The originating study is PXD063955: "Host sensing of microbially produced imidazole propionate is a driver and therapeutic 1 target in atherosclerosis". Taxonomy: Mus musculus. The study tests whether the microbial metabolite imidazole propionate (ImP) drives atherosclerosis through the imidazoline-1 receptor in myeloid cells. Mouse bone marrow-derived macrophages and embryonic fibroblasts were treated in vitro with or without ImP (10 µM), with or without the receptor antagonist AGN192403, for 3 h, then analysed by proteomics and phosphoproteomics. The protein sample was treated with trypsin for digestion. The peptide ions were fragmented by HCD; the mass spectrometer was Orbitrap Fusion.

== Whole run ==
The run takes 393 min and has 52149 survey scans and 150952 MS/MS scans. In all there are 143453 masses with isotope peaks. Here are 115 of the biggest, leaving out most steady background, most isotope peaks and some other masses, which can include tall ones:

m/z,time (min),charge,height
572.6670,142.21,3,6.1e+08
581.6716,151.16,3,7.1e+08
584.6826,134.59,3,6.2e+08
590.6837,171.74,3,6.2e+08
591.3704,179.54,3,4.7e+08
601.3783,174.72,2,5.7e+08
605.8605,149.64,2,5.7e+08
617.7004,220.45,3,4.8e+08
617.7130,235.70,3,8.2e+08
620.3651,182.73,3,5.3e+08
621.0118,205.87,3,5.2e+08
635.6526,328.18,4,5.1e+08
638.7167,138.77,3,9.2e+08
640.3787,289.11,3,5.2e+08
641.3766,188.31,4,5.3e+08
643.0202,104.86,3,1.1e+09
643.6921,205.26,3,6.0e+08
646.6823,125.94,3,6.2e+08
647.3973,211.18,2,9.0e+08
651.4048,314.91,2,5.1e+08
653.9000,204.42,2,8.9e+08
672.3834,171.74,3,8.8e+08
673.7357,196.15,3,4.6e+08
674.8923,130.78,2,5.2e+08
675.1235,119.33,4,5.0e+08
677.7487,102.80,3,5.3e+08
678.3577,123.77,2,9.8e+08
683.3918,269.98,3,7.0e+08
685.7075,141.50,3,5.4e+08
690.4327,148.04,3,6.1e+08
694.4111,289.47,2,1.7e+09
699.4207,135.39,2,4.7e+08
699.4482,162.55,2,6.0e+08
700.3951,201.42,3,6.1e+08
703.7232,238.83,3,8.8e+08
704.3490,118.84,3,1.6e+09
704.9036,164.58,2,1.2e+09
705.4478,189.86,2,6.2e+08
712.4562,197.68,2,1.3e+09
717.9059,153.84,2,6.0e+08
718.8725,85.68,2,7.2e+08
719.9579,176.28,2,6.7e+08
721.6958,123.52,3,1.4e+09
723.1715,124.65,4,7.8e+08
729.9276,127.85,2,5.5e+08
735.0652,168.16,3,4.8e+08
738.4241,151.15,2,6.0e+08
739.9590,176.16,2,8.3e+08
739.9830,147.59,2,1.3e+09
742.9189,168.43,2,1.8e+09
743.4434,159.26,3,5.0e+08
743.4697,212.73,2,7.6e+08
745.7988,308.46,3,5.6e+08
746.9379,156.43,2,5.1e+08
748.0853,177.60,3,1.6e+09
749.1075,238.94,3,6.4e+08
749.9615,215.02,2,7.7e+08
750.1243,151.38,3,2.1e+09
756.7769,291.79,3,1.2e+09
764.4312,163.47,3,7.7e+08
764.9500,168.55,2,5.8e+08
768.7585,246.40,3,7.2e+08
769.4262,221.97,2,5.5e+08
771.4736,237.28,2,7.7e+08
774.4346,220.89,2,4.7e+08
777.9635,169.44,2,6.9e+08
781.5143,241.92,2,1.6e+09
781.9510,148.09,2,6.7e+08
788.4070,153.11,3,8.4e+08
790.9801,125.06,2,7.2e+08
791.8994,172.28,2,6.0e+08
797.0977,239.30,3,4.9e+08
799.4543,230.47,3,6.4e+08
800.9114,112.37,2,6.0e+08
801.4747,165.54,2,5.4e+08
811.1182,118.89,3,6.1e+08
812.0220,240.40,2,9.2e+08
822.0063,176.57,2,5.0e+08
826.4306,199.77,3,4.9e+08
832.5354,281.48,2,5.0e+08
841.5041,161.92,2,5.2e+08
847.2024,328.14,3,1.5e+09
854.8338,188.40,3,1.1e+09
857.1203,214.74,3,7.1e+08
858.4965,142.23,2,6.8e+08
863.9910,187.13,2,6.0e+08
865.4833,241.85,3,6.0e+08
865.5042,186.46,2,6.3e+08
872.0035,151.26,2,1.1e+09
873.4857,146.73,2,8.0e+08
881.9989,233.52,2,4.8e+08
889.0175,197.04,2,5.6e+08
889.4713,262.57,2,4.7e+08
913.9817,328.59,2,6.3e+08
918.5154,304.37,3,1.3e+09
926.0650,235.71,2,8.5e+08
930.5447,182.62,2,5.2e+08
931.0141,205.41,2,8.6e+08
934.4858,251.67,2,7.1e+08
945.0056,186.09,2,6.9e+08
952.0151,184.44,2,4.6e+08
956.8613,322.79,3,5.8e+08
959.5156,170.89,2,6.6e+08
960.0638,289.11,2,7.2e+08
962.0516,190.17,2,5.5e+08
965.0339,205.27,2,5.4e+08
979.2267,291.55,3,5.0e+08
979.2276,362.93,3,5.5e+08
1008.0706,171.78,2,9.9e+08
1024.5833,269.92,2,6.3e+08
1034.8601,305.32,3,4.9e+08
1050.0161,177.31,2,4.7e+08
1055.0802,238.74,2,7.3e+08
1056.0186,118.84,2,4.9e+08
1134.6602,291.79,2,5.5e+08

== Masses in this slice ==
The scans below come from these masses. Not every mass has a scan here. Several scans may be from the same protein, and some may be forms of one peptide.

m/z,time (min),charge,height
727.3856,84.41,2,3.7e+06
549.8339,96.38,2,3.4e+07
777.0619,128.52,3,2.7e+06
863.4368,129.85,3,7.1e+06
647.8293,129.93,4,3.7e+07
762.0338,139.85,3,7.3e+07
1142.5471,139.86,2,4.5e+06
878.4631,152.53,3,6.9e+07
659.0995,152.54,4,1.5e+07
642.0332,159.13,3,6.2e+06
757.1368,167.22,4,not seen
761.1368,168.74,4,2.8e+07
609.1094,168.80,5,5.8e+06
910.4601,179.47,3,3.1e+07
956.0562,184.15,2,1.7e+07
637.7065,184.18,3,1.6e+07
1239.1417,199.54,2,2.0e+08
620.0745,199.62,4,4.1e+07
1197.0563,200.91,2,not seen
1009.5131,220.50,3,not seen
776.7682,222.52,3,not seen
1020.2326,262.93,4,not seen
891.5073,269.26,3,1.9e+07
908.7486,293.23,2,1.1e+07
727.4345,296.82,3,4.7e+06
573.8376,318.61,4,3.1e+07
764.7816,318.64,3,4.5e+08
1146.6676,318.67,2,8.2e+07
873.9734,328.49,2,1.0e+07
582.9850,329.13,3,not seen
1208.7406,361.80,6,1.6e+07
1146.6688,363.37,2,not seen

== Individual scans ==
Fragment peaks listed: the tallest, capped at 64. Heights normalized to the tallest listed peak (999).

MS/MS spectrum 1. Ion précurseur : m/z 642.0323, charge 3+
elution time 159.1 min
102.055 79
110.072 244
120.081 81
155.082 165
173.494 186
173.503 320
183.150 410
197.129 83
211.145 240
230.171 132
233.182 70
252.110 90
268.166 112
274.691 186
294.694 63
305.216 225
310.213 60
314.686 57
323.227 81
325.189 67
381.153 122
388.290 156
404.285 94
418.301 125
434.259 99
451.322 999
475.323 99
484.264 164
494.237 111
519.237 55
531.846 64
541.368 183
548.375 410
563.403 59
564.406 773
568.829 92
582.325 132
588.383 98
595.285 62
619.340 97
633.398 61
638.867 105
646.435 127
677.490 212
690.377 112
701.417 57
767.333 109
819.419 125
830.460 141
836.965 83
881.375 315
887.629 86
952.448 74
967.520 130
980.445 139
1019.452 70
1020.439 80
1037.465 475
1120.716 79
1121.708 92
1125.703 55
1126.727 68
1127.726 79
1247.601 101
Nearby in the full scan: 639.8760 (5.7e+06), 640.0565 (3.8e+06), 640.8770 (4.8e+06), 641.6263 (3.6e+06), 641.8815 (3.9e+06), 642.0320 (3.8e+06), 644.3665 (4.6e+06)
Peak labels: 451.32 -> y1, 564.41 -> y2, 1037.47 -> b10, 183.15 -> internal PL-CO, 881.38 -> b8, 110.07 -> imm. H, 211.15 -> internal PL, 305.22 -> cleaved tag, 677.49 -> y3, 155.08 -> internal GP, 980.45 -> b9, 381.15 -> b3, 268.17 -> internal GPL, 494.24 -> b4, 767.33 -> b7, 1247.60 -> b12, 252.11 -> b2, 887.63 -> y5, 1020.44 -> b10-NH3, 102.06 -> imm. E, 952.45 -> a9, 1019.45 -> b10-H2O, 595.29 -> b5, 519.24 -> b10^2+
Candidate peptides:
1) HNELTGDNVGPLILK[TMTpro] (near certain)
From: CDGSH iron-sulfur domain-containing protein 2 (Cisd2, Q9CQB5)

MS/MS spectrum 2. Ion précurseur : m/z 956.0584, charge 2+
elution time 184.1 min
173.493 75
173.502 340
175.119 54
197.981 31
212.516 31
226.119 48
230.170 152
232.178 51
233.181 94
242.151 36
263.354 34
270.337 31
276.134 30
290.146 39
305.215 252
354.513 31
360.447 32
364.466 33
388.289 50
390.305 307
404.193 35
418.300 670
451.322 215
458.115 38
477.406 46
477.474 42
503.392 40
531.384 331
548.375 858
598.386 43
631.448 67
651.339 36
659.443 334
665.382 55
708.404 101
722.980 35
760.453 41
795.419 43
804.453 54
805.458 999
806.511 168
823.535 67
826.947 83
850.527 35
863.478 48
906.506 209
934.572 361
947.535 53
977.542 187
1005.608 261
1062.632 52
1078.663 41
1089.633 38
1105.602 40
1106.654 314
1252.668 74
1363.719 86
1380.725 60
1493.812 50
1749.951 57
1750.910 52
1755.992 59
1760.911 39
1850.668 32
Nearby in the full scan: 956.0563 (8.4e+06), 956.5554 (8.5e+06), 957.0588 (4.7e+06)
Peak labels: 805.46 -> y4, 548.38 -> y2, 418.30 -> b1, 934.57 -> b5, 659.44 -> b3, 531.38 -> b2, 1106.65 -> b7, 390.31 -> a1, 1005.61 -> b6, 305.22 -> cleaved tag, 451.32 -> y1, 906.51 -> y5, 977.54 -> y6, 806.51 -> b4, 708.40 -> y3, 1252.67 -> y8, 631.45 -> a3, 1380.73 -> y9, 947.54 -> p-NH3^2+, 1493.81 -> y10, 1078.66 -> a7, 1105.60 -> y7, 503.39 -> a2, 1089.63 -> b7-NH3, 242.15 -> internal IQ, 404.19 -> internal QFQ, 276.13 -> internal QF
Candidate peptides:
1) [TMTpro]-IIQFQATPC[Carbamidomethyl]PK[TMTpro] (near certain)
From: Recombining binding protein suppressor of hairless (Rbpj, P31266)

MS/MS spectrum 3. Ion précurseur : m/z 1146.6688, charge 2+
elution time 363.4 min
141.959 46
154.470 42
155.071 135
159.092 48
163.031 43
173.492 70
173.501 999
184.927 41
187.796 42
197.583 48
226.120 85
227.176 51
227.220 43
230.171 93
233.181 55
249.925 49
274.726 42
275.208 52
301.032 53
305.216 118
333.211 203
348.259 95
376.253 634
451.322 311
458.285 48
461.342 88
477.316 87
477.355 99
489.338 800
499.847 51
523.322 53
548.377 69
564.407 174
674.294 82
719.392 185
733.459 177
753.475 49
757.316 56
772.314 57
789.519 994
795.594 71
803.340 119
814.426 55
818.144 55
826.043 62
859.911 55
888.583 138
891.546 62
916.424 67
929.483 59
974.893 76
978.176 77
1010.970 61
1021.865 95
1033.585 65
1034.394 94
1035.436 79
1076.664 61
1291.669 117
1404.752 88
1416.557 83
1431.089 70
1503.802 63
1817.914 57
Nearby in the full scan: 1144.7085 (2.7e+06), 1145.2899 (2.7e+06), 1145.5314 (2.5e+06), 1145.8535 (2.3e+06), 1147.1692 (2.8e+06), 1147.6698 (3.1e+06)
Peak labels: 789.52 -> y4, 489.34 -> b2, 376.25 -> b1, 451.32 -> y1, 733.46 -> b4, 564.41 -> y2, 888.58 -> y5, 803.34 -> internal PFWNEE, 305.22 -> cleaved tag, 1291.67 -> b8, 348.26 -> a1, 461.34 -> a2, 1404.75 -> b9, 226.12 -> internal PQ, 674.29 -> internal PFWNE, 1033.59 -> b6, 159.09 -> imm. W
Candidate peptides:
1) [TMTpro]-ALPFWNEEIVPQIK[TMTpro] (near certain)
From: Phosphoglycerate mutase 1 (Pgam1, Q9DBJ1)

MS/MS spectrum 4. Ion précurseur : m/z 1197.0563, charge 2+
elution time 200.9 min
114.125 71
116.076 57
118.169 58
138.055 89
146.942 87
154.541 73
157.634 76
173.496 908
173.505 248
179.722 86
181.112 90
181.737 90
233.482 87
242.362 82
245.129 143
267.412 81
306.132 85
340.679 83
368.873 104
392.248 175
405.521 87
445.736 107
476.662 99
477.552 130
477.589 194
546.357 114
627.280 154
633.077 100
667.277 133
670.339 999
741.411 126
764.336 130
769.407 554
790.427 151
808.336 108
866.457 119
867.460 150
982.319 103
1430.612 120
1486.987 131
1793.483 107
Peak labels: 670.34 -> b3, 769.41 -> b4, 392.25 -> b1, 627.28 -> y5, 667.28 -> y11^2+, 764.34 -> y6, 741.41 -> a4, 1430.61 -> y12, 866.46 -> b5
Candidate peptides:
1) [TMTpro]-SYDVPPPPMEPDHPFYSN (very likely)
From: Phosphoglycerate mutase 1 (Pgam1, Q9DBJ1)

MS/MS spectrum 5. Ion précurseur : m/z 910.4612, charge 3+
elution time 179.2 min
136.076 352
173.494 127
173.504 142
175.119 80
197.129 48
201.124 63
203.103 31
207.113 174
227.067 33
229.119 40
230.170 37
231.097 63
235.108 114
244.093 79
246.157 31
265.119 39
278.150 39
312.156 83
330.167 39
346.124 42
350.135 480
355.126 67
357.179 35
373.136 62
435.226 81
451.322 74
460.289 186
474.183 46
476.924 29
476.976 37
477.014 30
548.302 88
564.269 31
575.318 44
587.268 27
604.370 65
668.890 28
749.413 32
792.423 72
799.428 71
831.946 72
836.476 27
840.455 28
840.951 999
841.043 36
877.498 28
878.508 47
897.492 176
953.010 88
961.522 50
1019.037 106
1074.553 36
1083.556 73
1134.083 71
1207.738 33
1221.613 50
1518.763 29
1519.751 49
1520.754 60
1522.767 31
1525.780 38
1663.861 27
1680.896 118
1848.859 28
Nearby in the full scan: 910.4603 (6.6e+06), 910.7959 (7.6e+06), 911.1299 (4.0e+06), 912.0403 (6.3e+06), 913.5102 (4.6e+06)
Peak labels: 840.95 -> y12^2+, 350.14 -> b3, 136.08 -> imm. Y, 460.29 -> y4, 897.49 -> y13^2+, 207.11 -> a2, 1680.90 -> y12, 235.11 -> b2, 1019.04 -> y15^2+, 953.01 -> y14-NH3^2+, 312.16 -> internal DLT-H2O, 175.12 -> y1, 244.09 -> internal DQ, 1083.56 -> y16^2+, 792.42 -> y11^2+, 831.95 -> y12-H2O^2+, 1134.08 -> y17^2+, 355.13 -> internal EDQ-H2O, 604.37 -> y8^2+, 231.10 -> internal TE, 201.12 -> internal SL, 373.14 -> internal EDQ, 961.52 -> y14^2+, 474.18 -> internal TEDQ, 575.32 -> y5, 346.12 -> internal TED, 229.12 -> internal DL, 330.17 -> internal DLT, 1074.55 -> y16-H2O^2+, 357.18 -> internal DQL, 1207.74 -> y8, 203.10 -> internal TE-CO, 564.27 -> b5, 246.16 -> y2, 668.89 -> y9^2+, 1663.86 -> y12-NH3
Candidate peptides:
1) YADLTEDQLPSC[Carbamidomethyl]ESLK[TMTpro]DTIAR (near certain)
From: Phosphoglycerate mutase 1 (Pgam1, Q9DBJ1)

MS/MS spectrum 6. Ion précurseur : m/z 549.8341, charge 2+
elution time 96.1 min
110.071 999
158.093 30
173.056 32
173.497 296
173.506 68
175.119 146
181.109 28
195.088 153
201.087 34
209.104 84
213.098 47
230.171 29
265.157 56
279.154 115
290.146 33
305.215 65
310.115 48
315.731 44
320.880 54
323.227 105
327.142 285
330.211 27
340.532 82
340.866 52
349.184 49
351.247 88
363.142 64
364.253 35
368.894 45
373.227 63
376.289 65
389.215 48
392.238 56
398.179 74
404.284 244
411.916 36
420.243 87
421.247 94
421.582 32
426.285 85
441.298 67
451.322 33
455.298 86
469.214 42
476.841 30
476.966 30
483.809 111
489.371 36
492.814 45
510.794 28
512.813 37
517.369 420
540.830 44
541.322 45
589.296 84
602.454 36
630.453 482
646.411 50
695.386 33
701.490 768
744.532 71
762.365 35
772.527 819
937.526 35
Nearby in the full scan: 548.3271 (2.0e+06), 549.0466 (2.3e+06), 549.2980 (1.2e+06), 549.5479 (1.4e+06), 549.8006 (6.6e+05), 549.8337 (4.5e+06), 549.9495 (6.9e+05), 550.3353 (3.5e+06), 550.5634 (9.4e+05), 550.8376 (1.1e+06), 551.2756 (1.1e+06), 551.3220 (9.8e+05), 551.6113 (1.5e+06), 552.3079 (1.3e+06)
Peak labels: 110.07 -> imm. H, 772.53 -> b5, 701.49 -> b4, 630.45 -> b3, 517.37 -> b2, 327.14 -> y3, 404.28 -> b1, 195.09 -> internal HG, 483.81 -> b7^2+, 455.30 -> b6^2+, 209.10 -> internal AH, 398.18 -> y4, 744.53 -> a5, 305.22 -> cleaved tag, 376.29 -> a1, 310.12 -> y3-NH3, 541.32 -> p-NH3^2+, 540.83 -> p-H2O^2+, 469.21 -> y5, 489.37 -> a2, 602.45 -> a3, 695.39 -> y7, 173.06 -> y2-NH3, 181.11 -> internal AH-CO
Candidate peptides:
1) [TMTpro]-VLIAAHGN (near certain)
From: Phosphoglycerate mutase 1 (Pgam1, Q9DBJ1) (or a close relative)

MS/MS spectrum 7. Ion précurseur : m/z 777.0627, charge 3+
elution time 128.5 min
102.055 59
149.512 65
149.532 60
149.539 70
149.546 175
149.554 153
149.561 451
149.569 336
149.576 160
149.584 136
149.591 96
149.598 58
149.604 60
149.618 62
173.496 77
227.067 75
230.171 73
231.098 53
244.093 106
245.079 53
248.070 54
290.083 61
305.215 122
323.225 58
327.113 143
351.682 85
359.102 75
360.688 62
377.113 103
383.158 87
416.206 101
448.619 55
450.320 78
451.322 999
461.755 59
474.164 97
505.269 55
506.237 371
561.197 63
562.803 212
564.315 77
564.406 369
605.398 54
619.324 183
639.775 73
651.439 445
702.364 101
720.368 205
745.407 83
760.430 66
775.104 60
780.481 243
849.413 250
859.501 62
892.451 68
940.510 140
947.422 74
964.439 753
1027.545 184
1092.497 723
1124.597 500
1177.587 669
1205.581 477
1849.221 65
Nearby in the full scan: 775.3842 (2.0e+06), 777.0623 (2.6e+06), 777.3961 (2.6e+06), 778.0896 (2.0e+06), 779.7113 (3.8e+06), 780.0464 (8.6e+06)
Peak labels: 451.32 -> y1, 964.44 -> b8, 1092.50 -> b9, 1177.59 -> a10, 1124.60 -> y7, 1205.58 -> b10, 651.44 -> y3, 506.24 -> b4, 564.41 -> y2, 849.41 -> b7, 780.48 -> y4, 562.80 -> y7^2+, 720.37 -> b6, 1027.55 -> y6, 619.32 -> b5, 940.51 -> y5, 305.22 -> cleaved tag, 244.09 -> internal DQ, 377.11 -> internal SC[Carbamidomethyl]E, 416.21 -> b7-H2O^2+, 702.36 -> b6-H2O, 474.16 -> internal PSC[Carbamidomethyl]E, 351.68 -> b6-H2O^2+, 227.07 -> internal ED-H2O, 359.10 -> internal SC[Carbamidomethyl]E-H2O, 561.20 -> internal PSC[Carbamidomethyl]ES, 360.69 -> b6^2+, 290.08 -> internal C[Carbamidomethyl]E, 102.06 -> imm. E, 461.76 -> y5-H2O^2+, 505.27 -> y6-H2O^2+, 248.07 -> internal SC[Carbamidomethyl], 231.10 -> internal TE, 245.08 -> internal ED
Candidate peptides:
1) RYADLTEDQLPSC[Carbamidomethyl]ESLK[TMTpro] (near certain)
From: Phosphoglycerate mutase 1 (Pgam1, Q9DBJ1)

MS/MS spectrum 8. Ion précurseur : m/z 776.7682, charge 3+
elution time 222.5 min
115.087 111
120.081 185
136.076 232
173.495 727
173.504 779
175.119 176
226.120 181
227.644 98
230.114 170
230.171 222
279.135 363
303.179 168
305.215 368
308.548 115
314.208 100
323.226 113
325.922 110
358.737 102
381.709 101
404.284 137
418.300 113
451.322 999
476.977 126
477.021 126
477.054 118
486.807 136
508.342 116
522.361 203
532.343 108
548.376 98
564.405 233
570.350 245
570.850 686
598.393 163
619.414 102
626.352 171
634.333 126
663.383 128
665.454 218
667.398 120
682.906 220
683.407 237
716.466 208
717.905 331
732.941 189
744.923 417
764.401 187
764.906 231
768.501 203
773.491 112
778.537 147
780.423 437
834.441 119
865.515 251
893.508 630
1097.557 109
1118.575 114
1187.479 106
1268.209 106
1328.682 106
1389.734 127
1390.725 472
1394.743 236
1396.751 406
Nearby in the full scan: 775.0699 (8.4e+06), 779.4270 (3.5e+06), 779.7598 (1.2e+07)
Peak labels: 451.32 -> y1, 893.51 -> b6, 780.42 -> b5, 305.22 -> cleaved tag, 717.91 -> y10^2+, 865.52 -> a6, 564.41 -> y2, 665.45 -> y3, 120.08 -> imm. F, 626.35 -> b3, 778.54 -> y4
Candidate peptides:
1) [TMTpro]-SFSPGLPPQSC[Carbamidomethyl]SLTLK[TMTpro] isolated at M+1 (very likely)
From: Acyl-coenzyme A diphosphatase FITM2 (Fitm2, P59266)

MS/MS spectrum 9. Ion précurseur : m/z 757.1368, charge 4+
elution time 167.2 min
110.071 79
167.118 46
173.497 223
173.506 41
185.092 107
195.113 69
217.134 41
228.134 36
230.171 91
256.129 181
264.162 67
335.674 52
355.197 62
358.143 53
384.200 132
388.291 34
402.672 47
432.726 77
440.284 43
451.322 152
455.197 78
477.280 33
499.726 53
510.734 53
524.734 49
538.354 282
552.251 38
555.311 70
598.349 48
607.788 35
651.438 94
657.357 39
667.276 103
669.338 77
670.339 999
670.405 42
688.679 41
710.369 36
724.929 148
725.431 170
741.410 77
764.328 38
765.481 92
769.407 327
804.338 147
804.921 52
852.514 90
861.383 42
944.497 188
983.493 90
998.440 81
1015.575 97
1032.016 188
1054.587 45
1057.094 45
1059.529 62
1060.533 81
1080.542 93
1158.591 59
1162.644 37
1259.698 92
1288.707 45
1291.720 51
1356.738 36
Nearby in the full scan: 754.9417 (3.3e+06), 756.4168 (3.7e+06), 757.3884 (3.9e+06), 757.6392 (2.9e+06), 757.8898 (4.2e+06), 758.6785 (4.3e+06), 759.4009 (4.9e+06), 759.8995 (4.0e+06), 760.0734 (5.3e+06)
Relative to scan 4, this peptide measures about 632.42 Da heavier. The peaks in common include scan 4's b3 and b4. Shifted by that mass, divided by the ion's charge: that scan's y5 to 1259.70 (y8 here), y11^2+ to 983.49 (y14^2+ here).
Peak labels: 670.34 -> b3, 769.41 -> b4, 538.35 -> y2, 1032.02 -> y15^2+, 451.32 -> y1, 667.28 -> internal PPMEPD, 1015.58 -> y6, 651.44 -> y3, 1080.54 -> y16^2+, 765.48 -> y4, 1259.70 -> y8, 852.51 -> y5, 983.49 -> y14^2+, 110.07 -> imm. H, 455.20 -> internal PPME, 741.41 -> a4, 555.31 -> b2, 195.11 -> internal PP, 358.14 -> internal PME, 804.92 -> y11^2+, 167.12 -> internal PP-CO, 552.25 -> internal PPPME, 1162.64 -> y7, 228.13 -> internal NI
Candidate peptides:
1) [TMTpro]-SYDVPPPPMEPDHPFYSNISK[TMTpro] (near certain)
From: Phosphoglycerate mutase 1 (Pgam1, Q9DBJ1)

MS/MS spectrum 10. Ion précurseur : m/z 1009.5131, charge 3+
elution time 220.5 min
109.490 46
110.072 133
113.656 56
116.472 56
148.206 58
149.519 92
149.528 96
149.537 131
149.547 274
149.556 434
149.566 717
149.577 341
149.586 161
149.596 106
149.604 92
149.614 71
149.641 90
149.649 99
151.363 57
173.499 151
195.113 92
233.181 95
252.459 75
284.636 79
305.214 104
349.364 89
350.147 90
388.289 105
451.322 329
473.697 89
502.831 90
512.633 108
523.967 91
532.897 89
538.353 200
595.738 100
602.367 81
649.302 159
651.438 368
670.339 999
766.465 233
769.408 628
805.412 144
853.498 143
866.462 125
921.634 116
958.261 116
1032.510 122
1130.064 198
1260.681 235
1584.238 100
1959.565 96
Compared with scan 9, this peptide measures about 1.00 Da heavier. The peaks in common include scan 9's b3, b4, y1, y2 and y3. Shifted by that mass, divided by the ion's charge: scan 9's y4 to 766.47, y5 to 853.50, y8 to 1260.68, y11^2+ to 805.41, y15^2+ to 1032.51.
Peak labels: 670.34 -> b3, 769.41 -> b4, 651.44 -> y3, 451.32 -> y1, 1260.68 -> y8, 766.47 -> y4, 538.35 -> y2, 649.30 -> internal PPPPME, 805.41 -> y11^2+, 853.50 -> y5, 110.07 -> imm. H, 866.46 -> b5, 1032.51 -> y15^2+, 305.21 -> cleaved tag, 195.11 -> internal PP, 350.15 -> internal PDH
Candidate peptides:
1) [TMTpro]-SYDVPPPPMEPDHPFYSN[Deamidated]ISK[TMTpro] (near certain)
From: Phosphoglycerate mutase 1 (Pgam1, Q9DBJ1)

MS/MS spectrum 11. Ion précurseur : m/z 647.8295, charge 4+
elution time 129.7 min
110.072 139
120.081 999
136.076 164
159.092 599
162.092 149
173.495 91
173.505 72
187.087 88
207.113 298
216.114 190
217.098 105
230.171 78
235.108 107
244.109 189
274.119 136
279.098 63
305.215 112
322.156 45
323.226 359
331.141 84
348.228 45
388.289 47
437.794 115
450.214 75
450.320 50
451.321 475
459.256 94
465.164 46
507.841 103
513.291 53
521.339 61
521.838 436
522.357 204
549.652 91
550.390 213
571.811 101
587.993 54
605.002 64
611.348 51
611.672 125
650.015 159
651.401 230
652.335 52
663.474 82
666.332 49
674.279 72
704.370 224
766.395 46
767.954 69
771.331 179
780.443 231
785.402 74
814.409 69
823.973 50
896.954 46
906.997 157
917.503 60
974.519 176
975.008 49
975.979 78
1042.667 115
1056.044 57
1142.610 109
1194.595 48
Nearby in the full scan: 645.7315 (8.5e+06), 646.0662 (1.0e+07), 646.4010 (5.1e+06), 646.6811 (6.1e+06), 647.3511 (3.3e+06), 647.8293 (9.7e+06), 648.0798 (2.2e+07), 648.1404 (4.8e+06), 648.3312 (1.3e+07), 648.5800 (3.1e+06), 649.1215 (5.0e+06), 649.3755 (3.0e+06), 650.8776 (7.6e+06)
Peak labels: 120.08 -> imm. F, 159.09 -> imm. W, 451.32 -> y1, 780.44 -> y4, 651.40 -> y3, 522.36 -> y2, 974.52 -> y6, 136.08 -> imm. Y, 110.07 -> imm. H, 305.22 -> cleaved tag, 1142.61 -> y8, 571.81 -> y8^2+, 459.26 -> y5^2+, 331.14 -> internal SGW, 917.50 -> y5, 465.16 -> internal YDAD
Candidate peptides:
1) [TMTpro]-FSGWYDADLSPAGHEEAK[TMTpro] (very likely)
From: Phosphoglycerate mutase 1 (Pgam1, Q9DBJ1)

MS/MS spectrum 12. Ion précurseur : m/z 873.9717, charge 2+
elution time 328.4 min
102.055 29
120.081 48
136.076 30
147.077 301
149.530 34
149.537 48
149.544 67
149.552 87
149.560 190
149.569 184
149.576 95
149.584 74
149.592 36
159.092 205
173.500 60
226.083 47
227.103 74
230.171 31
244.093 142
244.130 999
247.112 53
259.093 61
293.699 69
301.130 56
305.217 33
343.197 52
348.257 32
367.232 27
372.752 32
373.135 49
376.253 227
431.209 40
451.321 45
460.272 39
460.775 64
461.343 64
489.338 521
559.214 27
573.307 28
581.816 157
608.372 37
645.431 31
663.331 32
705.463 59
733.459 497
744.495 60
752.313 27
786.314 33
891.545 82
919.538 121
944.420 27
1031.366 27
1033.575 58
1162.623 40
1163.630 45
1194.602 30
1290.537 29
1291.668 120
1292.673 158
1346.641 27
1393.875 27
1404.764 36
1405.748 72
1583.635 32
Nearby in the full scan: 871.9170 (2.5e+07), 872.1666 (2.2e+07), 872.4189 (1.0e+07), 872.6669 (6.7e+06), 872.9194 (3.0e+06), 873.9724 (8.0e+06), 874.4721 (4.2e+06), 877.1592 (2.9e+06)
Relative to scan 3, the neutral mass is about 545.39 Da lighter. Shared peaks include scan 3's b1, b2, b4, b6, b8 and b9. Shifted by that mass: that scan's y4 to 244.13 (y2 here), y5 to 343.20 (y3 here).
Peak labels: 244.13 -> y2, 489.34 -> b2, 733.46 -> b4, 147.08 -> y1, 376.25 -> b1, 159.09 -> imm. W, 1292.67 -> b8 isotope, 244.09 -> internal NE, 919.54 -> b5, 1291.67 -> b8, 891.55 -> a5, 227.10 -> y2-NH3, 461.34 -> a2, 259.09 -> internal EE, 705.46 -> a4, 1033.58 -> b6, 301.13 -> internal WN, 343.20 -> y3, 373.14 -> internal NEE, 120.08 -> imm. F, 226.08 -> internal NE-H2O, 1163.63 -> b7 isotope, 1162.62 -> b7, 431.21 -> internal PFW, 1404.76 -> b9, 305.22 -> cleaved tag, 348.26 -> a1, 102.06 -> imm. E, 559.21 -> internal WNEE
Candidate peptides:
1) [TMTpro]-ALPFWNEEIVPQ (near certain)
From: Phosphoglycerate mutase 1 (Pgam1, Q9DBJ1)

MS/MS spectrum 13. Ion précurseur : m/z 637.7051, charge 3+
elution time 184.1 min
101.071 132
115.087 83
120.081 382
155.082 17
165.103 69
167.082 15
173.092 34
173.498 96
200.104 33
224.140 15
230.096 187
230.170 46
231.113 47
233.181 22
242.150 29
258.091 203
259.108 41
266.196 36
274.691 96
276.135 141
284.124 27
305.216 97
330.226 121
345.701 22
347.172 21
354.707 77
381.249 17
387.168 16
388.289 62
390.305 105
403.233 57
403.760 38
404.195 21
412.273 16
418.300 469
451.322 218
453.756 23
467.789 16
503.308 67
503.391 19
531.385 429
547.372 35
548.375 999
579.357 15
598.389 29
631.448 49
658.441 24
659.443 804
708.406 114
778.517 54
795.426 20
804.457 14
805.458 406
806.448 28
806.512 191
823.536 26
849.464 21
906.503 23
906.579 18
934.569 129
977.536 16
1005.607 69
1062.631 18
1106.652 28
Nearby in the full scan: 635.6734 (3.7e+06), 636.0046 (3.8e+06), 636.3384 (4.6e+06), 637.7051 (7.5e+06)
The same neutral mass as scan 2, in a different charge state and at about the same time. Shared peaks include scan 2's b6, b7, y1, y2, y3, y4, y5 and y6.
Peak labels: 548.38 -> y2, 659.44 -> b3, 418.30 -> b1, 531.39 -> b2, 805.46 -> y4, 120.08 -> imm. F, 451.32 -> y1, 258.09 -> internal PC[Carbamidomethyl], 806.51 -> b4, 230.10 -> internal PC[Carbamidomethyl]-CO, 276.14 -> internal QF, 101.07 -> imm. Q, 934.57 -> b5, 708.41 -> y3, 390.31 -> a1, 305.22 -> cleaved tag, 274.69 -> y2^2+, 354.71 -> y3^2+, 1005.61 -> b6, 403.23 -> y4^2+, 778.52 -> a4, 631.45 -> a3, 173.09 -> internal AT, 200.10 -> internal QA, 242.15 -> internal IQ, 1106.65 -> b7, 453.76 -> y5^2+, 906.50 -> y5, 404.20 -> internal QFQ, 347.17 -> internal FQA, 503.39 -> a2, 906.58 -> a5, 155.08 -> internal AT-H2O, 977.54 -> y6
Candidate peptides:
1) [TMTpro]-IIQFQATPC[Carbamidomethyl]PK[TMTpro] (near certain)
From: Recombining binding protein suppressor of hairless (Rbpj, P31266)

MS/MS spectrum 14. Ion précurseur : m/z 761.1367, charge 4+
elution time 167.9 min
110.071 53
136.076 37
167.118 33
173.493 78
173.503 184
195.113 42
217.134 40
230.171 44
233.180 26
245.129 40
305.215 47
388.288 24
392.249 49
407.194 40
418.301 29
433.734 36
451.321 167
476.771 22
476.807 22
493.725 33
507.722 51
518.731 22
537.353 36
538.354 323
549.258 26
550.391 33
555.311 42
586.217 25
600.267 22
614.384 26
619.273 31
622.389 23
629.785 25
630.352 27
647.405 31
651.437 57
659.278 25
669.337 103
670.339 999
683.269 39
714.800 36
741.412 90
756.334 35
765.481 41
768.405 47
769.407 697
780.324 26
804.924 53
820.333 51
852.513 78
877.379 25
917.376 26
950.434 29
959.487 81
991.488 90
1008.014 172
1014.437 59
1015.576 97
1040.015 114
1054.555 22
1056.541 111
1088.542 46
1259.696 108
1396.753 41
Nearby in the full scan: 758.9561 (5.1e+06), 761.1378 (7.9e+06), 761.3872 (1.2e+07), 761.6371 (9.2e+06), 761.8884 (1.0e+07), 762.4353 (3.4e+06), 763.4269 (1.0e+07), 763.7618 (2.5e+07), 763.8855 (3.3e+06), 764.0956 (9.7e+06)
Compared with scan 9, this peptide measures about 16.00 Da heavier. Recurring here: scan 9's y1, y2, y3, y4, y5, y6, y8 and y11^2+. Shifted by that mass, divided by the ion's charge: scan 9's y14^2+ to 991.49, y15^2+ to 1040.02, y16^2+ to 1088.54.
Peak labels: 670.34 -> b3, 769.41 -> b4, 538.35 -> y2, 1008.01 -> y15-CH4SO^2+, 451.32 -> y1, 1040.02 -> y15^2+, 1056.54 -> y16-CH4SO^2+, 1259.70 -> y8, 1015.58 -> y6, 991.49 -> y14^2+, 741.41 -> a4, 959.49 -> y14-CH4SO^2+, 852.51 -> y5, 651.44 -> y3, 804.92 -> y11^2+, 110.07 -> imm. H, 392.25 -> b1, 305.22 -> cleaved tag, 1088.54 -> y16^2+, 195.11 -> internal PP, 555.31 -> b2, 765.48 -> y4, 1396.75 -> y9, 217.13 -> internal PF-CO, 245.13 -> internal PF, 683.27 -> internal PPM[Oxidation]EPD, 136.08 -> imm. Y, 167.12 -> internal PP-CO, 630.35 -> y8^2+, 586.22 -> internal PM[Oxidation]EPD
Candidate peptides:
1) [TMTpro]-SYDVPPPPM[Oxidation]EPDHPFYSNISK[TMTpro] (near certain)
From: Phosphoglycerate mutase 1 (Pgam1, Q9DBJ1)

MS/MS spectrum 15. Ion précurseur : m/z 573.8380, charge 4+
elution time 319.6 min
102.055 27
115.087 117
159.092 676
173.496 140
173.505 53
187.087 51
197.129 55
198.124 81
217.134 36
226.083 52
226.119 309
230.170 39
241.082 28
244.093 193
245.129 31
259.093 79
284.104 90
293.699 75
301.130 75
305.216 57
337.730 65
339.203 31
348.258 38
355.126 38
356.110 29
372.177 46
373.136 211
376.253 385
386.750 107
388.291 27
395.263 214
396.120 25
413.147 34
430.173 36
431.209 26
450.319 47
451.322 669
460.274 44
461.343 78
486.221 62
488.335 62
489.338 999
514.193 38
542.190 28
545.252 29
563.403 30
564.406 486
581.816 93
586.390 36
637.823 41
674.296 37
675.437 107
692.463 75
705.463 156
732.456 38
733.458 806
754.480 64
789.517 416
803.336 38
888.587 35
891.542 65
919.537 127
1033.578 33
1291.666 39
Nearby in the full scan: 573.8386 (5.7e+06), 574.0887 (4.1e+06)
The same neutral mass as scan 3, at another charge, but 44 min earlier. Shared peaks include scan 3's b2, b4, b6, b8, y1, y2, y4 and y5.
Peak labels: 489.34 -> b2, 733.46 -> b4, 159.09 -> imm. W, 451.32 -> y1, 564.41 -> y2, 789.52 -> y4, 376.25 -> b1, 226.12 -> internal PQ, 395.26 -> y4^2+, 373.14 -> internal NEE, 244.09 -> internal NE, 705.46 -> a4, 919.54 -> b5, 386.75 -> y4-NH3^2+, 675.44 -> y3-NH3, 198.12 -> internal PQ-CO, 259.09 -> internal EE, 461.34 -> a2, 692.46 -> y3, 301.13 -> internal WN, 891.54 -> a5, 486.22 -> internal NEEI, 305.22 -> cleaved tag, 197.13 -> internal VP, 226.08 -> internal NE-H2O, 372.18 -> internal EEI, 1291.67 -> b8, 803.34 -> internal PFWNEE, 355.13 -> internal NEE-H2O, 348.26 -> a1, 674.30 -> internal PFWNE, 586.39 -> b3, 217.13 -> internal PF-CO, 430.17 -> internal WNE, 888.59 -> y5, 1033.58 -> b6, 339.20 -> internal PQI, 245.13 -> internal PF, 545.25 -> internal PFWN, 241.08 -> internal EE-H2O, 102.06 -> imm. E, 431.21 -> internal PFW
Candidate peptides:
1) [TMTpro]-ALPFWNEEIVPQIK[TMTpro] (near certain)
From: Phosphoglycerate mutase 1 (Pgam1, Q9DBJ1)

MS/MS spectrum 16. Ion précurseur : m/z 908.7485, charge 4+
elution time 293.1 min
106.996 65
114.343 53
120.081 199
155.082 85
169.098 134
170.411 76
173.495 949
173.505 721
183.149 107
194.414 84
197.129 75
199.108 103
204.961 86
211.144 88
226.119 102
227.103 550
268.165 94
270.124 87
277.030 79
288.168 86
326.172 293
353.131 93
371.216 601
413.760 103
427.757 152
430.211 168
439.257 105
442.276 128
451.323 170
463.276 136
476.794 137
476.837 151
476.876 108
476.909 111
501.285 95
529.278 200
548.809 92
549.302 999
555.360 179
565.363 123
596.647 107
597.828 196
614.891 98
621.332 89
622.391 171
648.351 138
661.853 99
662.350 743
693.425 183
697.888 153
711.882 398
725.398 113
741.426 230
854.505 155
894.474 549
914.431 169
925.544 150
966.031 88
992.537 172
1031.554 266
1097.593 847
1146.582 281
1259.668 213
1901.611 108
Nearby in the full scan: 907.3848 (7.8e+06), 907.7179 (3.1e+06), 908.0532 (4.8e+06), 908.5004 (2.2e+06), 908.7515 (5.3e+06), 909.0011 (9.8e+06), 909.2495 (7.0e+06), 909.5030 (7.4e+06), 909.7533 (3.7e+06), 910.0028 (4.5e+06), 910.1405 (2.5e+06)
Peak labels: 371.22 -> b4^2+, 741.43 -> b4, 555.36 -> b2, 992.54 -> b15^2+, 451.32 -> y1, 854.51 -> b5, 427.76 -> b5^2+, 442.28 -> b1
Candidate peptides:
1) [TMTpro]-HLEGLSEEAIMELNLPTGIPIVYELDK[TMTpro] (toss-up)
From: Phosphoglycerate mutase 1 (Pgam1, Q9DBJ1), if the peptide is right

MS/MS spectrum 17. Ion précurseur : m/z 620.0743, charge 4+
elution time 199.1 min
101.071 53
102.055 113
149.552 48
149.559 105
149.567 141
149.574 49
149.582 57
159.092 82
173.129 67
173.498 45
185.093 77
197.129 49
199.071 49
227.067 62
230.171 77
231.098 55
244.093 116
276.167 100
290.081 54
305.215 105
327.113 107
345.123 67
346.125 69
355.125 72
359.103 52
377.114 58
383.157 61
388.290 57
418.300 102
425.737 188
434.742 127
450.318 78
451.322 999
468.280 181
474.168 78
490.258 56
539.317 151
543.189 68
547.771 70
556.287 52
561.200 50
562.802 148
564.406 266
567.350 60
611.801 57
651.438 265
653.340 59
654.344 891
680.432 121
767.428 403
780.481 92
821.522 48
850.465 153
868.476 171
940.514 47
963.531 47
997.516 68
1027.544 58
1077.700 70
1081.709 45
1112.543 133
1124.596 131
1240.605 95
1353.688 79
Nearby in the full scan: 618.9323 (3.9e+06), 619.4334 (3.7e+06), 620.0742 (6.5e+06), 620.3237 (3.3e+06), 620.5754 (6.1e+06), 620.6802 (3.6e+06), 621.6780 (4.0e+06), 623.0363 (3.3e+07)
Against scan 7, this peptide measures about 148.10 Da heavier. Shared peaks include that scan's y1, y2, y3, y4, y5, y6, y7 and y7^2+. Shifted by that mass: that scan's b4 to 654.34 (b3 here), b5 to 767.43 (b4 here), b6 to 868.48 (b5 here), b7 to 997.52 (b6 here), b8 to 1112.54 (b7 here).
Peak labels: 451.32 -> y1, 654.34 -> b3, 767.43 -> b4, 564.41 -> y2, 651.44 -> y3, 468.28 -> b1, 868.48 -> b5, 850.47 -> b5-H2O, 539.32 -> b2, 562.80 -> y7^2+, 1112.54 -> b7, 1124.60 -> y7, 244.09 -> internal DQ, 102.06 -> imm. E, 327.11 -> internal PSC[Carbamidomethyl]-H2O, 305.22 -> cleaved tag, 1240.61 -> b8, 780.48 -> y4, 1353.69 -> b9, 474.17 -> internal PSC[Carbamidomethyl]E, 185.09 -> internal PS, 346.13 -> internal TED, 997.52 -> b6, 345.12 -> internal PSC[Carbamidomethyl], 377.11 -> internal SC[Carbamidomethyl]E, 1027.54 -> y6, 231.10 -> internal TE, 290.08 -> internal C[Carbamidomethyl]E, 101.07 -> imm. Q, 359.10 -> internal SC[Carbamidomethyl]E-H2O, 561.20 -> internal PSC[Carbamidomethyl]ES, 940.51 -> y5
Candidate peptides:
1) [TMTpro]-YADLTEDQLPSC[Carbamidomethyl]ESLK[TMTpro] (near certain)
From: Phosphoglycerate mutase 1 (Pgam1, Q9DBJ1)

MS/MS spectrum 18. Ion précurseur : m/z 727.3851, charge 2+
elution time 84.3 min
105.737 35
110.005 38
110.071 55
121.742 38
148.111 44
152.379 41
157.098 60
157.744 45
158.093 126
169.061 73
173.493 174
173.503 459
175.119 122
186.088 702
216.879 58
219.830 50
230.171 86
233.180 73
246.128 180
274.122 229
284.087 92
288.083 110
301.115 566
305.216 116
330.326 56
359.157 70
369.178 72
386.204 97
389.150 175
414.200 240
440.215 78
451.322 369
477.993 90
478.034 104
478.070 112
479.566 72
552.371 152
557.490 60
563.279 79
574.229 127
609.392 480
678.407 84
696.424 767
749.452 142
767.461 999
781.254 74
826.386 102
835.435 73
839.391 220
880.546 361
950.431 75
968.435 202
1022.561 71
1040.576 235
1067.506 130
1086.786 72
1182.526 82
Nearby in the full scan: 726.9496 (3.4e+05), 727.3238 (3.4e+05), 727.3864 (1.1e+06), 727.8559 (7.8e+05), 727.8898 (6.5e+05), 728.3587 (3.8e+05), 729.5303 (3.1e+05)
Peak labels: 767.46 -> y5, 696.42 -> y4, 186.09 -> b2, 301.12 -> b3, 609.39 -> y3, 451.32 -> y1, 880.55 -> y6, 414.20 -> b4, 1040.58 -> y7, 274.12 -> internal LC[Carbamidomethyl], 246.13 -> internal LC[Carbamidomethyl]-CO, 389.15 -> internal DLC[Carbamidomethyl], 552.37 -> y2, 749.45 -> y5-H2O, 574.23 -> b5, 158.09 -> a2, 305.22 -> cleaved tag, 386.20 -> a4, 284.09 -> b3-NH3, 678.41 -> y4-H2O, 169.06 -> b2-NH3, 1022.56 -> y7-H2O
Candidate peptides:
1) NADLC[Carbamidomethyl]IASGTK[TMTpro] (near certain)
From: Recombining binding protein suppressor of hairless (Rbpj, P31266)

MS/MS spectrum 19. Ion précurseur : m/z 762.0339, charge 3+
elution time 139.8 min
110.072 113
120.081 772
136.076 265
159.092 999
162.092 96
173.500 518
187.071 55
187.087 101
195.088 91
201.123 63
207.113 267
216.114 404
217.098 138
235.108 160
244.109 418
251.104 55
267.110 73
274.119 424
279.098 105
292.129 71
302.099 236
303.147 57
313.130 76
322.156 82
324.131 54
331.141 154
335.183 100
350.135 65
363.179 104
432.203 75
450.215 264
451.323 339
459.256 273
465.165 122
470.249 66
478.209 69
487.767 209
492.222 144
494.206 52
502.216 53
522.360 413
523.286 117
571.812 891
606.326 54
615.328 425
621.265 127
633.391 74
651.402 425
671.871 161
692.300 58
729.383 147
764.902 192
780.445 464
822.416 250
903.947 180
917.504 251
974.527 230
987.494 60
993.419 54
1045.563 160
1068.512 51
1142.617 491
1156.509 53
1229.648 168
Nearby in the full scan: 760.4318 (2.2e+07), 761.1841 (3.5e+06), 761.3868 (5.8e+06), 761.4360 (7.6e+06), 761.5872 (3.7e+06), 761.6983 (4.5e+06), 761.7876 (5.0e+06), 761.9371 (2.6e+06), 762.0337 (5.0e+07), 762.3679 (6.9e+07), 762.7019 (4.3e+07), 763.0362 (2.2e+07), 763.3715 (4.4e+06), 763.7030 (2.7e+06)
Compared with scan 11, the neutral mass is about 304.21 Da lighter. The peaks in common include that scan's y2, y3, y4, y5, y5^2+, y6, y8 and y8^2+.
Peak labels: 159.09 -> imm. W, 571.81 -> y8^2+, 120.08 -> imm. F, 1142.62 -> y8, 780.45 -> y4, 651.40 -> y3, 615.33 -> y9^2+, 274.12 -> b3-H2O, 244.11 -> internal GW, 522.36 -> y2, 216.11 -> internal GW-CO, 451.32 -> y1, 459.26 -> y5^2+, 207.11 -> a2, 136.08 -> imm. Y, 450.22 -> a4, 917.50 -> y5, 822.42 -> y13^2+, 302.10 -> internal DAD, 974.53 -> y6, 487.77 -> y6^2+, 764.90 -> y12^2+, 903.95 -> y14^2+, 1229.65 -> y9, 671.87 -> y10^2+, 1045.56 -> y7, 235.11 -> b2, 331.14 -> internal SGW, 729.38 -> y11^2+, 492.22 -> internal PAGHE, 217.10 -> b2-H2O, 621.27 -> internal PAGHEE, 465.17 -> internal YDAD, 523.29 -> y7^2+, 110.07 -> imm. H, 279.10 -> internal YD, 363.18 -> internal PAGH, 195.09 -> internal GH, 313.13 -> internal SGW-H2O, 633.39 -> y3-H2O, 267.11 -> internal HE, 292.13 -> b3, 478.21 -> b4, 350.14 -> internal YDA, 201.12 -> internal LS, 251.10 -> internal YD-CO, 187.07 -> internal DA, 324.13 -> internal GHE, 606.33 -> y9-H2O^2+, 494.21 -> internal SGWY
Candidate peptides:
1) FSGWYDADLSPAGHEEAK[TMTpro] (near certain)
From: Phosphoglycerate mutase 1 (Pgam1, Q9DBJ1)

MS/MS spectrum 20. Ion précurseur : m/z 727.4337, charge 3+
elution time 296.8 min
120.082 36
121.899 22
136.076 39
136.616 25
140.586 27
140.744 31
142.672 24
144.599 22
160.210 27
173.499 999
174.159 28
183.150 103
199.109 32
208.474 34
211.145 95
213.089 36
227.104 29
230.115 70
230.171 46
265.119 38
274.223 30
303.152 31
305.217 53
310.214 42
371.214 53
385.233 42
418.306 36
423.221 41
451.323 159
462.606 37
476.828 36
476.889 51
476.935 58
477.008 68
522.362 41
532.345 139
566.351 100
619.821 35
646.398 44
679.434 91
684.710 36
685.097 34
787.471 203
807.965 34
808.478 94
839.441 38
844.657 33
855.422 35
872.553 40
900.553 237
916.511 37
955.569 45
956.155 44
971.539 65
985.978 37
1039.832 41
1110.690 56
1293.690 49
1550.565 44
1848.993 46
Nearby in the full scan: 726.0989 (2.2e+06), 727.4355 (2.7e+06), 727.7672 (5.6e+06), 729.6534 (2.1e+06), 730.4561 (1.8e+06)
Peak labels: 900.55 -> b6, 787.47 -> b5, 451.32 -> y1, 532.35 -> b2, 566.35 -> y2, 808.48 -> y4, 679.43 -> y3, 971.54 -> y5, 1110.69 -> b8, 305.22 -> cleaved tag, 310.21 -> internal PIV, 872.55 -> a6, 136.08 -> imm. Y
Candidate peptides:
1) [TMTpro]-NLPTGIPIVYELDK[TMTpro] (near certain)
From: Phosphoglycerate mutase 1 (Pgam1, Q9DBJ1)

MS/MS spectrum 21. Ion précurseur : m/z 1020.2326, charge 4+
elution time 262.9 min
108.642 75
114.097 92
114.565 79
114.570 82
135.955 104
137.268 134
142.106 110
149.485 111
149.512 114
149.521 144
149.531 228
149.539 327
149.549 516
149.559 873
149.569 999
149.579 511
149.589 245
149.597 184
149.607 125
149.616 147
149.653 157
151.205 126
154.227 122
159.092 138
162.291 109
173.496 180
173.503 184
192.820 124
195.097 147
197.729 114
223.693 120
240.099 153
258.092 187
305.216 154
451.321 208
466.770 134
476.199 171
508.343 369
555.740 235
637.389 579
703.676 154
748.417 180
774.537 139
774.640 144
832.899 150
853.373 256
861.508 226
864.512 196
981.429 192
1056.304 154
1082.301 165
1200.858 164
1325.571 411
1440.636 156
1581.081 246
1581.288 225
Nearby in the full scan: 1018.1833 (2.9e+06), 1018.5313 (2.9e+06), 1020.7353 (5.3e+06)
Peak labels: 637.39 -> y3, 1325.57 -> b9, 508.34 -> y2, 853.37 -> b5, 451.32 -> y1, 864.51 -> y5, 981.43 -> b6, 305.22 -> cleaved tag
Candidate peptides:
1) [TMTpro]-DGC[Carbamidomethyl]SEQESQPC[Carbamidomethyl]AFIGIGNSDQEMQQLNLEGK[TMTpro] (toss-up)
From: Recombining binding protein suppressor of hairless (Rbpj, P31266), if the peptide is right

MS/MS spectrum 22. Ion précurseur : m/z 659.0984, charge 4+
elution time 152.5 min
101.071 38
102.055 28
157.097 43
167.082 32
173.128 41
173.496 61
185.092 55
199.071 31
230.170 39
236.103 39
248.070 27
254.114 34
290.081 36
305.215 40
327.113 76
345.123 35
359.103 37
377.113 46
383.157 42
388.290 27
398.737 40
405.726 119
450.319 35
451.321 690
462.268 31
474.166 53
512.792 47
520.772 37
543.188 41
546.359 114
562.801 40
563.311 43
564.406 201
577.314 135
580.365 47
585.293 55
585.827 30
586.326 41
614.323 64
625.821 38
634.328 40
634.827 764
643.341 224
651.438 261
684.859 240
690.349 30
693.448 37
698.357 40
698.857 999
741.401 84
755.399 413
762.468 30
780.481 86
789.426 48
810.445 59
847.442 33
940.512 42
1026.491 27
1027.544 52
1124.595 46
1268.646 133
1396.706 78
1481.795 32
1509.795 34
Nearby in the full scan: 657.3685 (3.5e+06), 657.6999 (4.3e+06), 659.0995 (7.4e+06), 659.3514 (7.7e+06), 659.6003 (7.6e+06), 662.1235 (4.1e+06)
Compared with scan 7, the neutral mass is about 304.20 Da heavier. The peaks in common include that scan's y1, y2, y3, y4, y5, y6, y7 and y7^2+. Moved by the same mass, divided by the ion's charge: that scan's b4 to 810.45, b6^2+ to 512.79, b8 to 1268.65, b9 to 1396.71, b10 to 1509.80.
Peak labels: 698.86 -> b9^2+, 634.83 -> b8^2+, 451.32 -> y1, 755.40 -> b10^2+, 651.44 -> y3, 564.41 -> y2, 577.31 -> b7^2+, 1268.65 -> b8, 405.73 -> b4^2+, 780.48 -> y4, 1396.71 -> b9, 327.11 -> internal PSC[Carbamidomethyl]-H2O, 810.45 -> b4, 185.09 -> internal PS, 474.17 -> internal PSC[Carbamidomethyl]E, 1027.54 -> y6, 512.79 -> b6^2+, 1124.60 -> y7, 377.11 -> internal SC[Carbamidomethyl]E, 157.10 -> internal PS-CO, 940.51 -> y5, 562.80 -> y7^2+, 305.22 -> cleaved tag, 101.07 -> imm. Q, 625.82 -> b8-H2O^2+, 359.10 -> internal SC[Carbamidomethyl]E-H2O, 290.08 -> internal C[Carbamidomethyl]E, 345.12 -> internal PSC[Carbamidomethyl], 1509.80 -> b10, 847.44 -> b12^2+, 1481.80 -> a10, 167.08 -> internal PS-H2O, 462.27 -> b5^2+, 690.35 -> b9-NH3^2+, 762.47 -> y4-H2O, 102.06 -> imm. E, 248.07 -> internal SC[Carbamidomethyl], 1026.49 -> b15-H2O^2+
Candidate peptides:
1) [TMTpro]-RYADLTEDQLPSC[Carbamidomethyl]ESLK[TMTpro] (near certain)
From: Phosphoglycerate mutase 1 (Pgam1, Q9DBJ1)

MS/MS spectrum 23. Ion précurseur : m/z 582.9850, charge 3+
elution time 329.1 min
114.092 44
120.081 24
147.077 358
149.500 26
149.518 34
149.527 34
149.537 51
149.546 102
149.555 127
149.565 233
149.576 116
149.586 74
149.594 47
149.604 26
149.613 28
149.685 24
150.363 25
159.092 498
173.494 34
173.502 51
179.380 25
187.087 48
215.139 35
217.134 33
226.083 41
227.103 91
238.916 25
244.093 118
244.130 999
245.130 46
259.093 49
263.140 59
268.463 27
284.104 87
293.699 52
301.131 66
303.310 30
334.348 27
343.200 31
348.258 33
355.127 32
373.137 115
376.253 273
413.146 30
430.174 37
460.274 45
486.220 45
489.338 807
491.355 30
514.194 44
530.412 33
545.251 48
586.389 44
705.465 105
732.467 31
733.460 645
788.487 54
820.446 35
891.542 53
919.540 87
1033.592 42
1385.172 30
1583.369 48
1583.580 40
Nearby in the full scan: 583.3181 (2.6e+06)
The same neutral mass as scan 12, at another charge. Recurring here: scan 12's b1, b2, b4, b5, b6, y1, y2 and y3.
Peak labels: 244.13 -> y2, 489.34 -> b2, 733.46 -> b4, 159.09 -> imm. W, 147.08 -> y1, 376.25 -> b1, 244.09 -> internal NE, 373.14 -> internal NEE, 705.47 -> a4, 227.10 -> y2-NH3, 919.54 -> b5, 301.13 -> internal WN, 891.54 -> a5, 259.09 -> internal EE, 545.25 -> internal PFWN, 245.13 -> internal PF, 486.22 -> internal NEEI, 586.39 -> b3, 1033.59 -> b6, 226.08 -> internal NE-H2O, 430.17 -> internal WNE, 217.13 -> internal PF-CO, 348.26 -> a1, 355.13 -> internal NEE-H2O, 343.20 -> y3, 120.08 -> imm. F
Candidate peptides:
1) [TMTpro]-ALPFWNEEIVPQ (near certain)
From: Phosphoglycerate mutase 1 (Pgam1, Q9DBJ1)

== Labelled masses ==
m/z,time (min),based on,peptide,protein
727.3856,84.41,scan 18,NADLC[Carbamidomethyl]IASGTK[TMTpro],Rbpj
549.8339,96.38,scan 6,[TMTpro]-VLIAAHGN,Pgam1 (or a close relative)
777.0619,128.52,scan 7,RYADLTEDQLPSC[Carbamidomethyl]ESLK[TMTpro],Pgam1
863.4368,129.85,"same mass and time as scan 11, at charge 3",[TMTpro]-FSGWYDADLSPAGHEEAK[TMTpro],Pgam1
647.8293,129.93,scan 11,[TMTpro]-FSGWYDADLSPAGHEEAK[TMTpro],Pgam1
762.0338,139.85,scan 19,FSGWYDADLSPAGHEEAK[TMTpro],Pgam1
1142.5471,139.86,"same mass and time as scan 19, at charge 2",FSGWYDADLSPAGHEEAK[TMTpro],Pgam1
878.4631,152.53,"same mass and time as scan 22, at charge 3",[TMTpro]-RYADLTEDQLPSC[Carbamidomethyl]ESLK[TMTpro],Pgam1
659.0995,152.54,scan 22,[TMTpro]-RYADLTEDQLPSC[Carbamidomethyl]ESLK[TMTpro],Pgam1
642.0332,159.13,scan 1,HNELTGDNVGPLILK[TMTpro],Cisd2
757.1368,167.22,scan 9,[TMTpro]-SYDVPPPPMEPDHPFYSNISK[TMTpro],Pgam1
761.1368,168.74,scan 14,[TMTpro]-SYDVPPPPM[Oxidation]EPDHPFYSNISK[TMTpro],Pgam1
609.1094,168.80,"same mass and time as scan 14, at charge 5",[TMTpro]-SYDVPPPPM[Oxidation]EPDHPFYSNISK[TMTpro],Pgam1
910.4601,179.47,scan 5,YADLTEDQLPSC[Carbamidomethyl]ESLK[TMTpro]DTIAR,Pgam1
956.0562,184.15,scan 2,[TMTpro]-IIQFQATPC[Carbamidomethyl]PK[TMTpro],Rbpj
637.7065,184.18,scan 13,[TMTpro]-IIQFQATPC[Carbamidomethyl]PK[TMTpro],Rbpj
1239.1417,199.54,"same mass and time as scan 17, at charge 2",[TMTpro]-YADLTEDQLPSC[Carbamidomethyl]ESLK[TMTpro],Pgam1
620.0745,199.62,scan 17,[TMTpro]-YADLTEDQLPSC[Carbamidomethyl]ESLK[TMTpro],Pgam1
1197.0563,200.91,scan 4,[TMTpro]-SYDVPPPPMEPDHPFYSN,Pgam1
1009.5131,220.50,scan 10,[TMTpro]-SYDVPPPPMEPDHPFYSN[Deamidated]ISK[TMTpro],Pgam1
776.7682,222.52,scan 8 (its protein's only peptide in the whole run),[TMTpro]-SFSPGLPPQSC[Carbamidomethyl]SLTLK[TMTpro] isolated at M+1,Fitm2 (rests on one peptide)
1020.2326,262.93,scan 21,[TMTpro]-DGC[Carbamidomethyl]SEQESQPC[Carbamidomethyl]AFIGIGNSDQEMQQLNLEGK[TMTpro] (uncertain),"Rbpj, if the peptide is right"
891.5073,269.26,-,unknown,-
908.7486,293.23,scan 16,[TMTpro]-HLEGLSEEAIMELNLPTGIPIVYELDK[TMTpro] (uncertain),"Pgam1, if the peptide is right"
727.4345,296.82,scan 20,[TMTpro]-NLPTGIPIVYELDK[TMTpro],Pgam1
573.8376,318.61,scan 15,[TMTpro]-ALPFWNEEIVPQIK[TMTpro],Pgam1
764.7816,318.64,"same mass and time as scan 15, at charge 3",[TMTpro]-ALPFWNEEIVPQIK[TMTpro],Pgam1
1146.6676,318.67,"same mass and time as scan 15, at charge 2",[TMTpro]-ALPFWNEEIVPQIK[TMTpro],Pgam1
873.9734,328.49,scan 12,[TMTpro]-ALPFWNEEIVPQ,Pgam1
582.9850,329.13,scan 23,[TMTpro]-ALPFWNEEIVPQ,Pgam1
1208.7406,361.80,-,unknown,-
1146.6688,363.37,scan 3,[TMTpro]-ALPFWNEEIVPQIK[TMTpro],Pgam1

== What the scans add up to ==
- Scans 2, 13 and 18: 2 peptides of Recombining binding protein suppressor of hairless (Rbpj, P31266). These scans cover residues 202-212 and 331-341 of its 526 residues. Scan 21 may belong here too.
- Scans 3, 4, 5, 6, 7, 9, 10, 11, 12, 14, 15, 17, 19, 20, 22 and 23: 10 peptides of Phosphoglycerate mutase 1 (Pgam1, Q9DBJ1). These scans cover residues 22-39, 118-138, 141-176, 181-188 and 209-222 of its 254 residues. 1 of the peptides could also come from a close relative. Scan 16 may belong here too.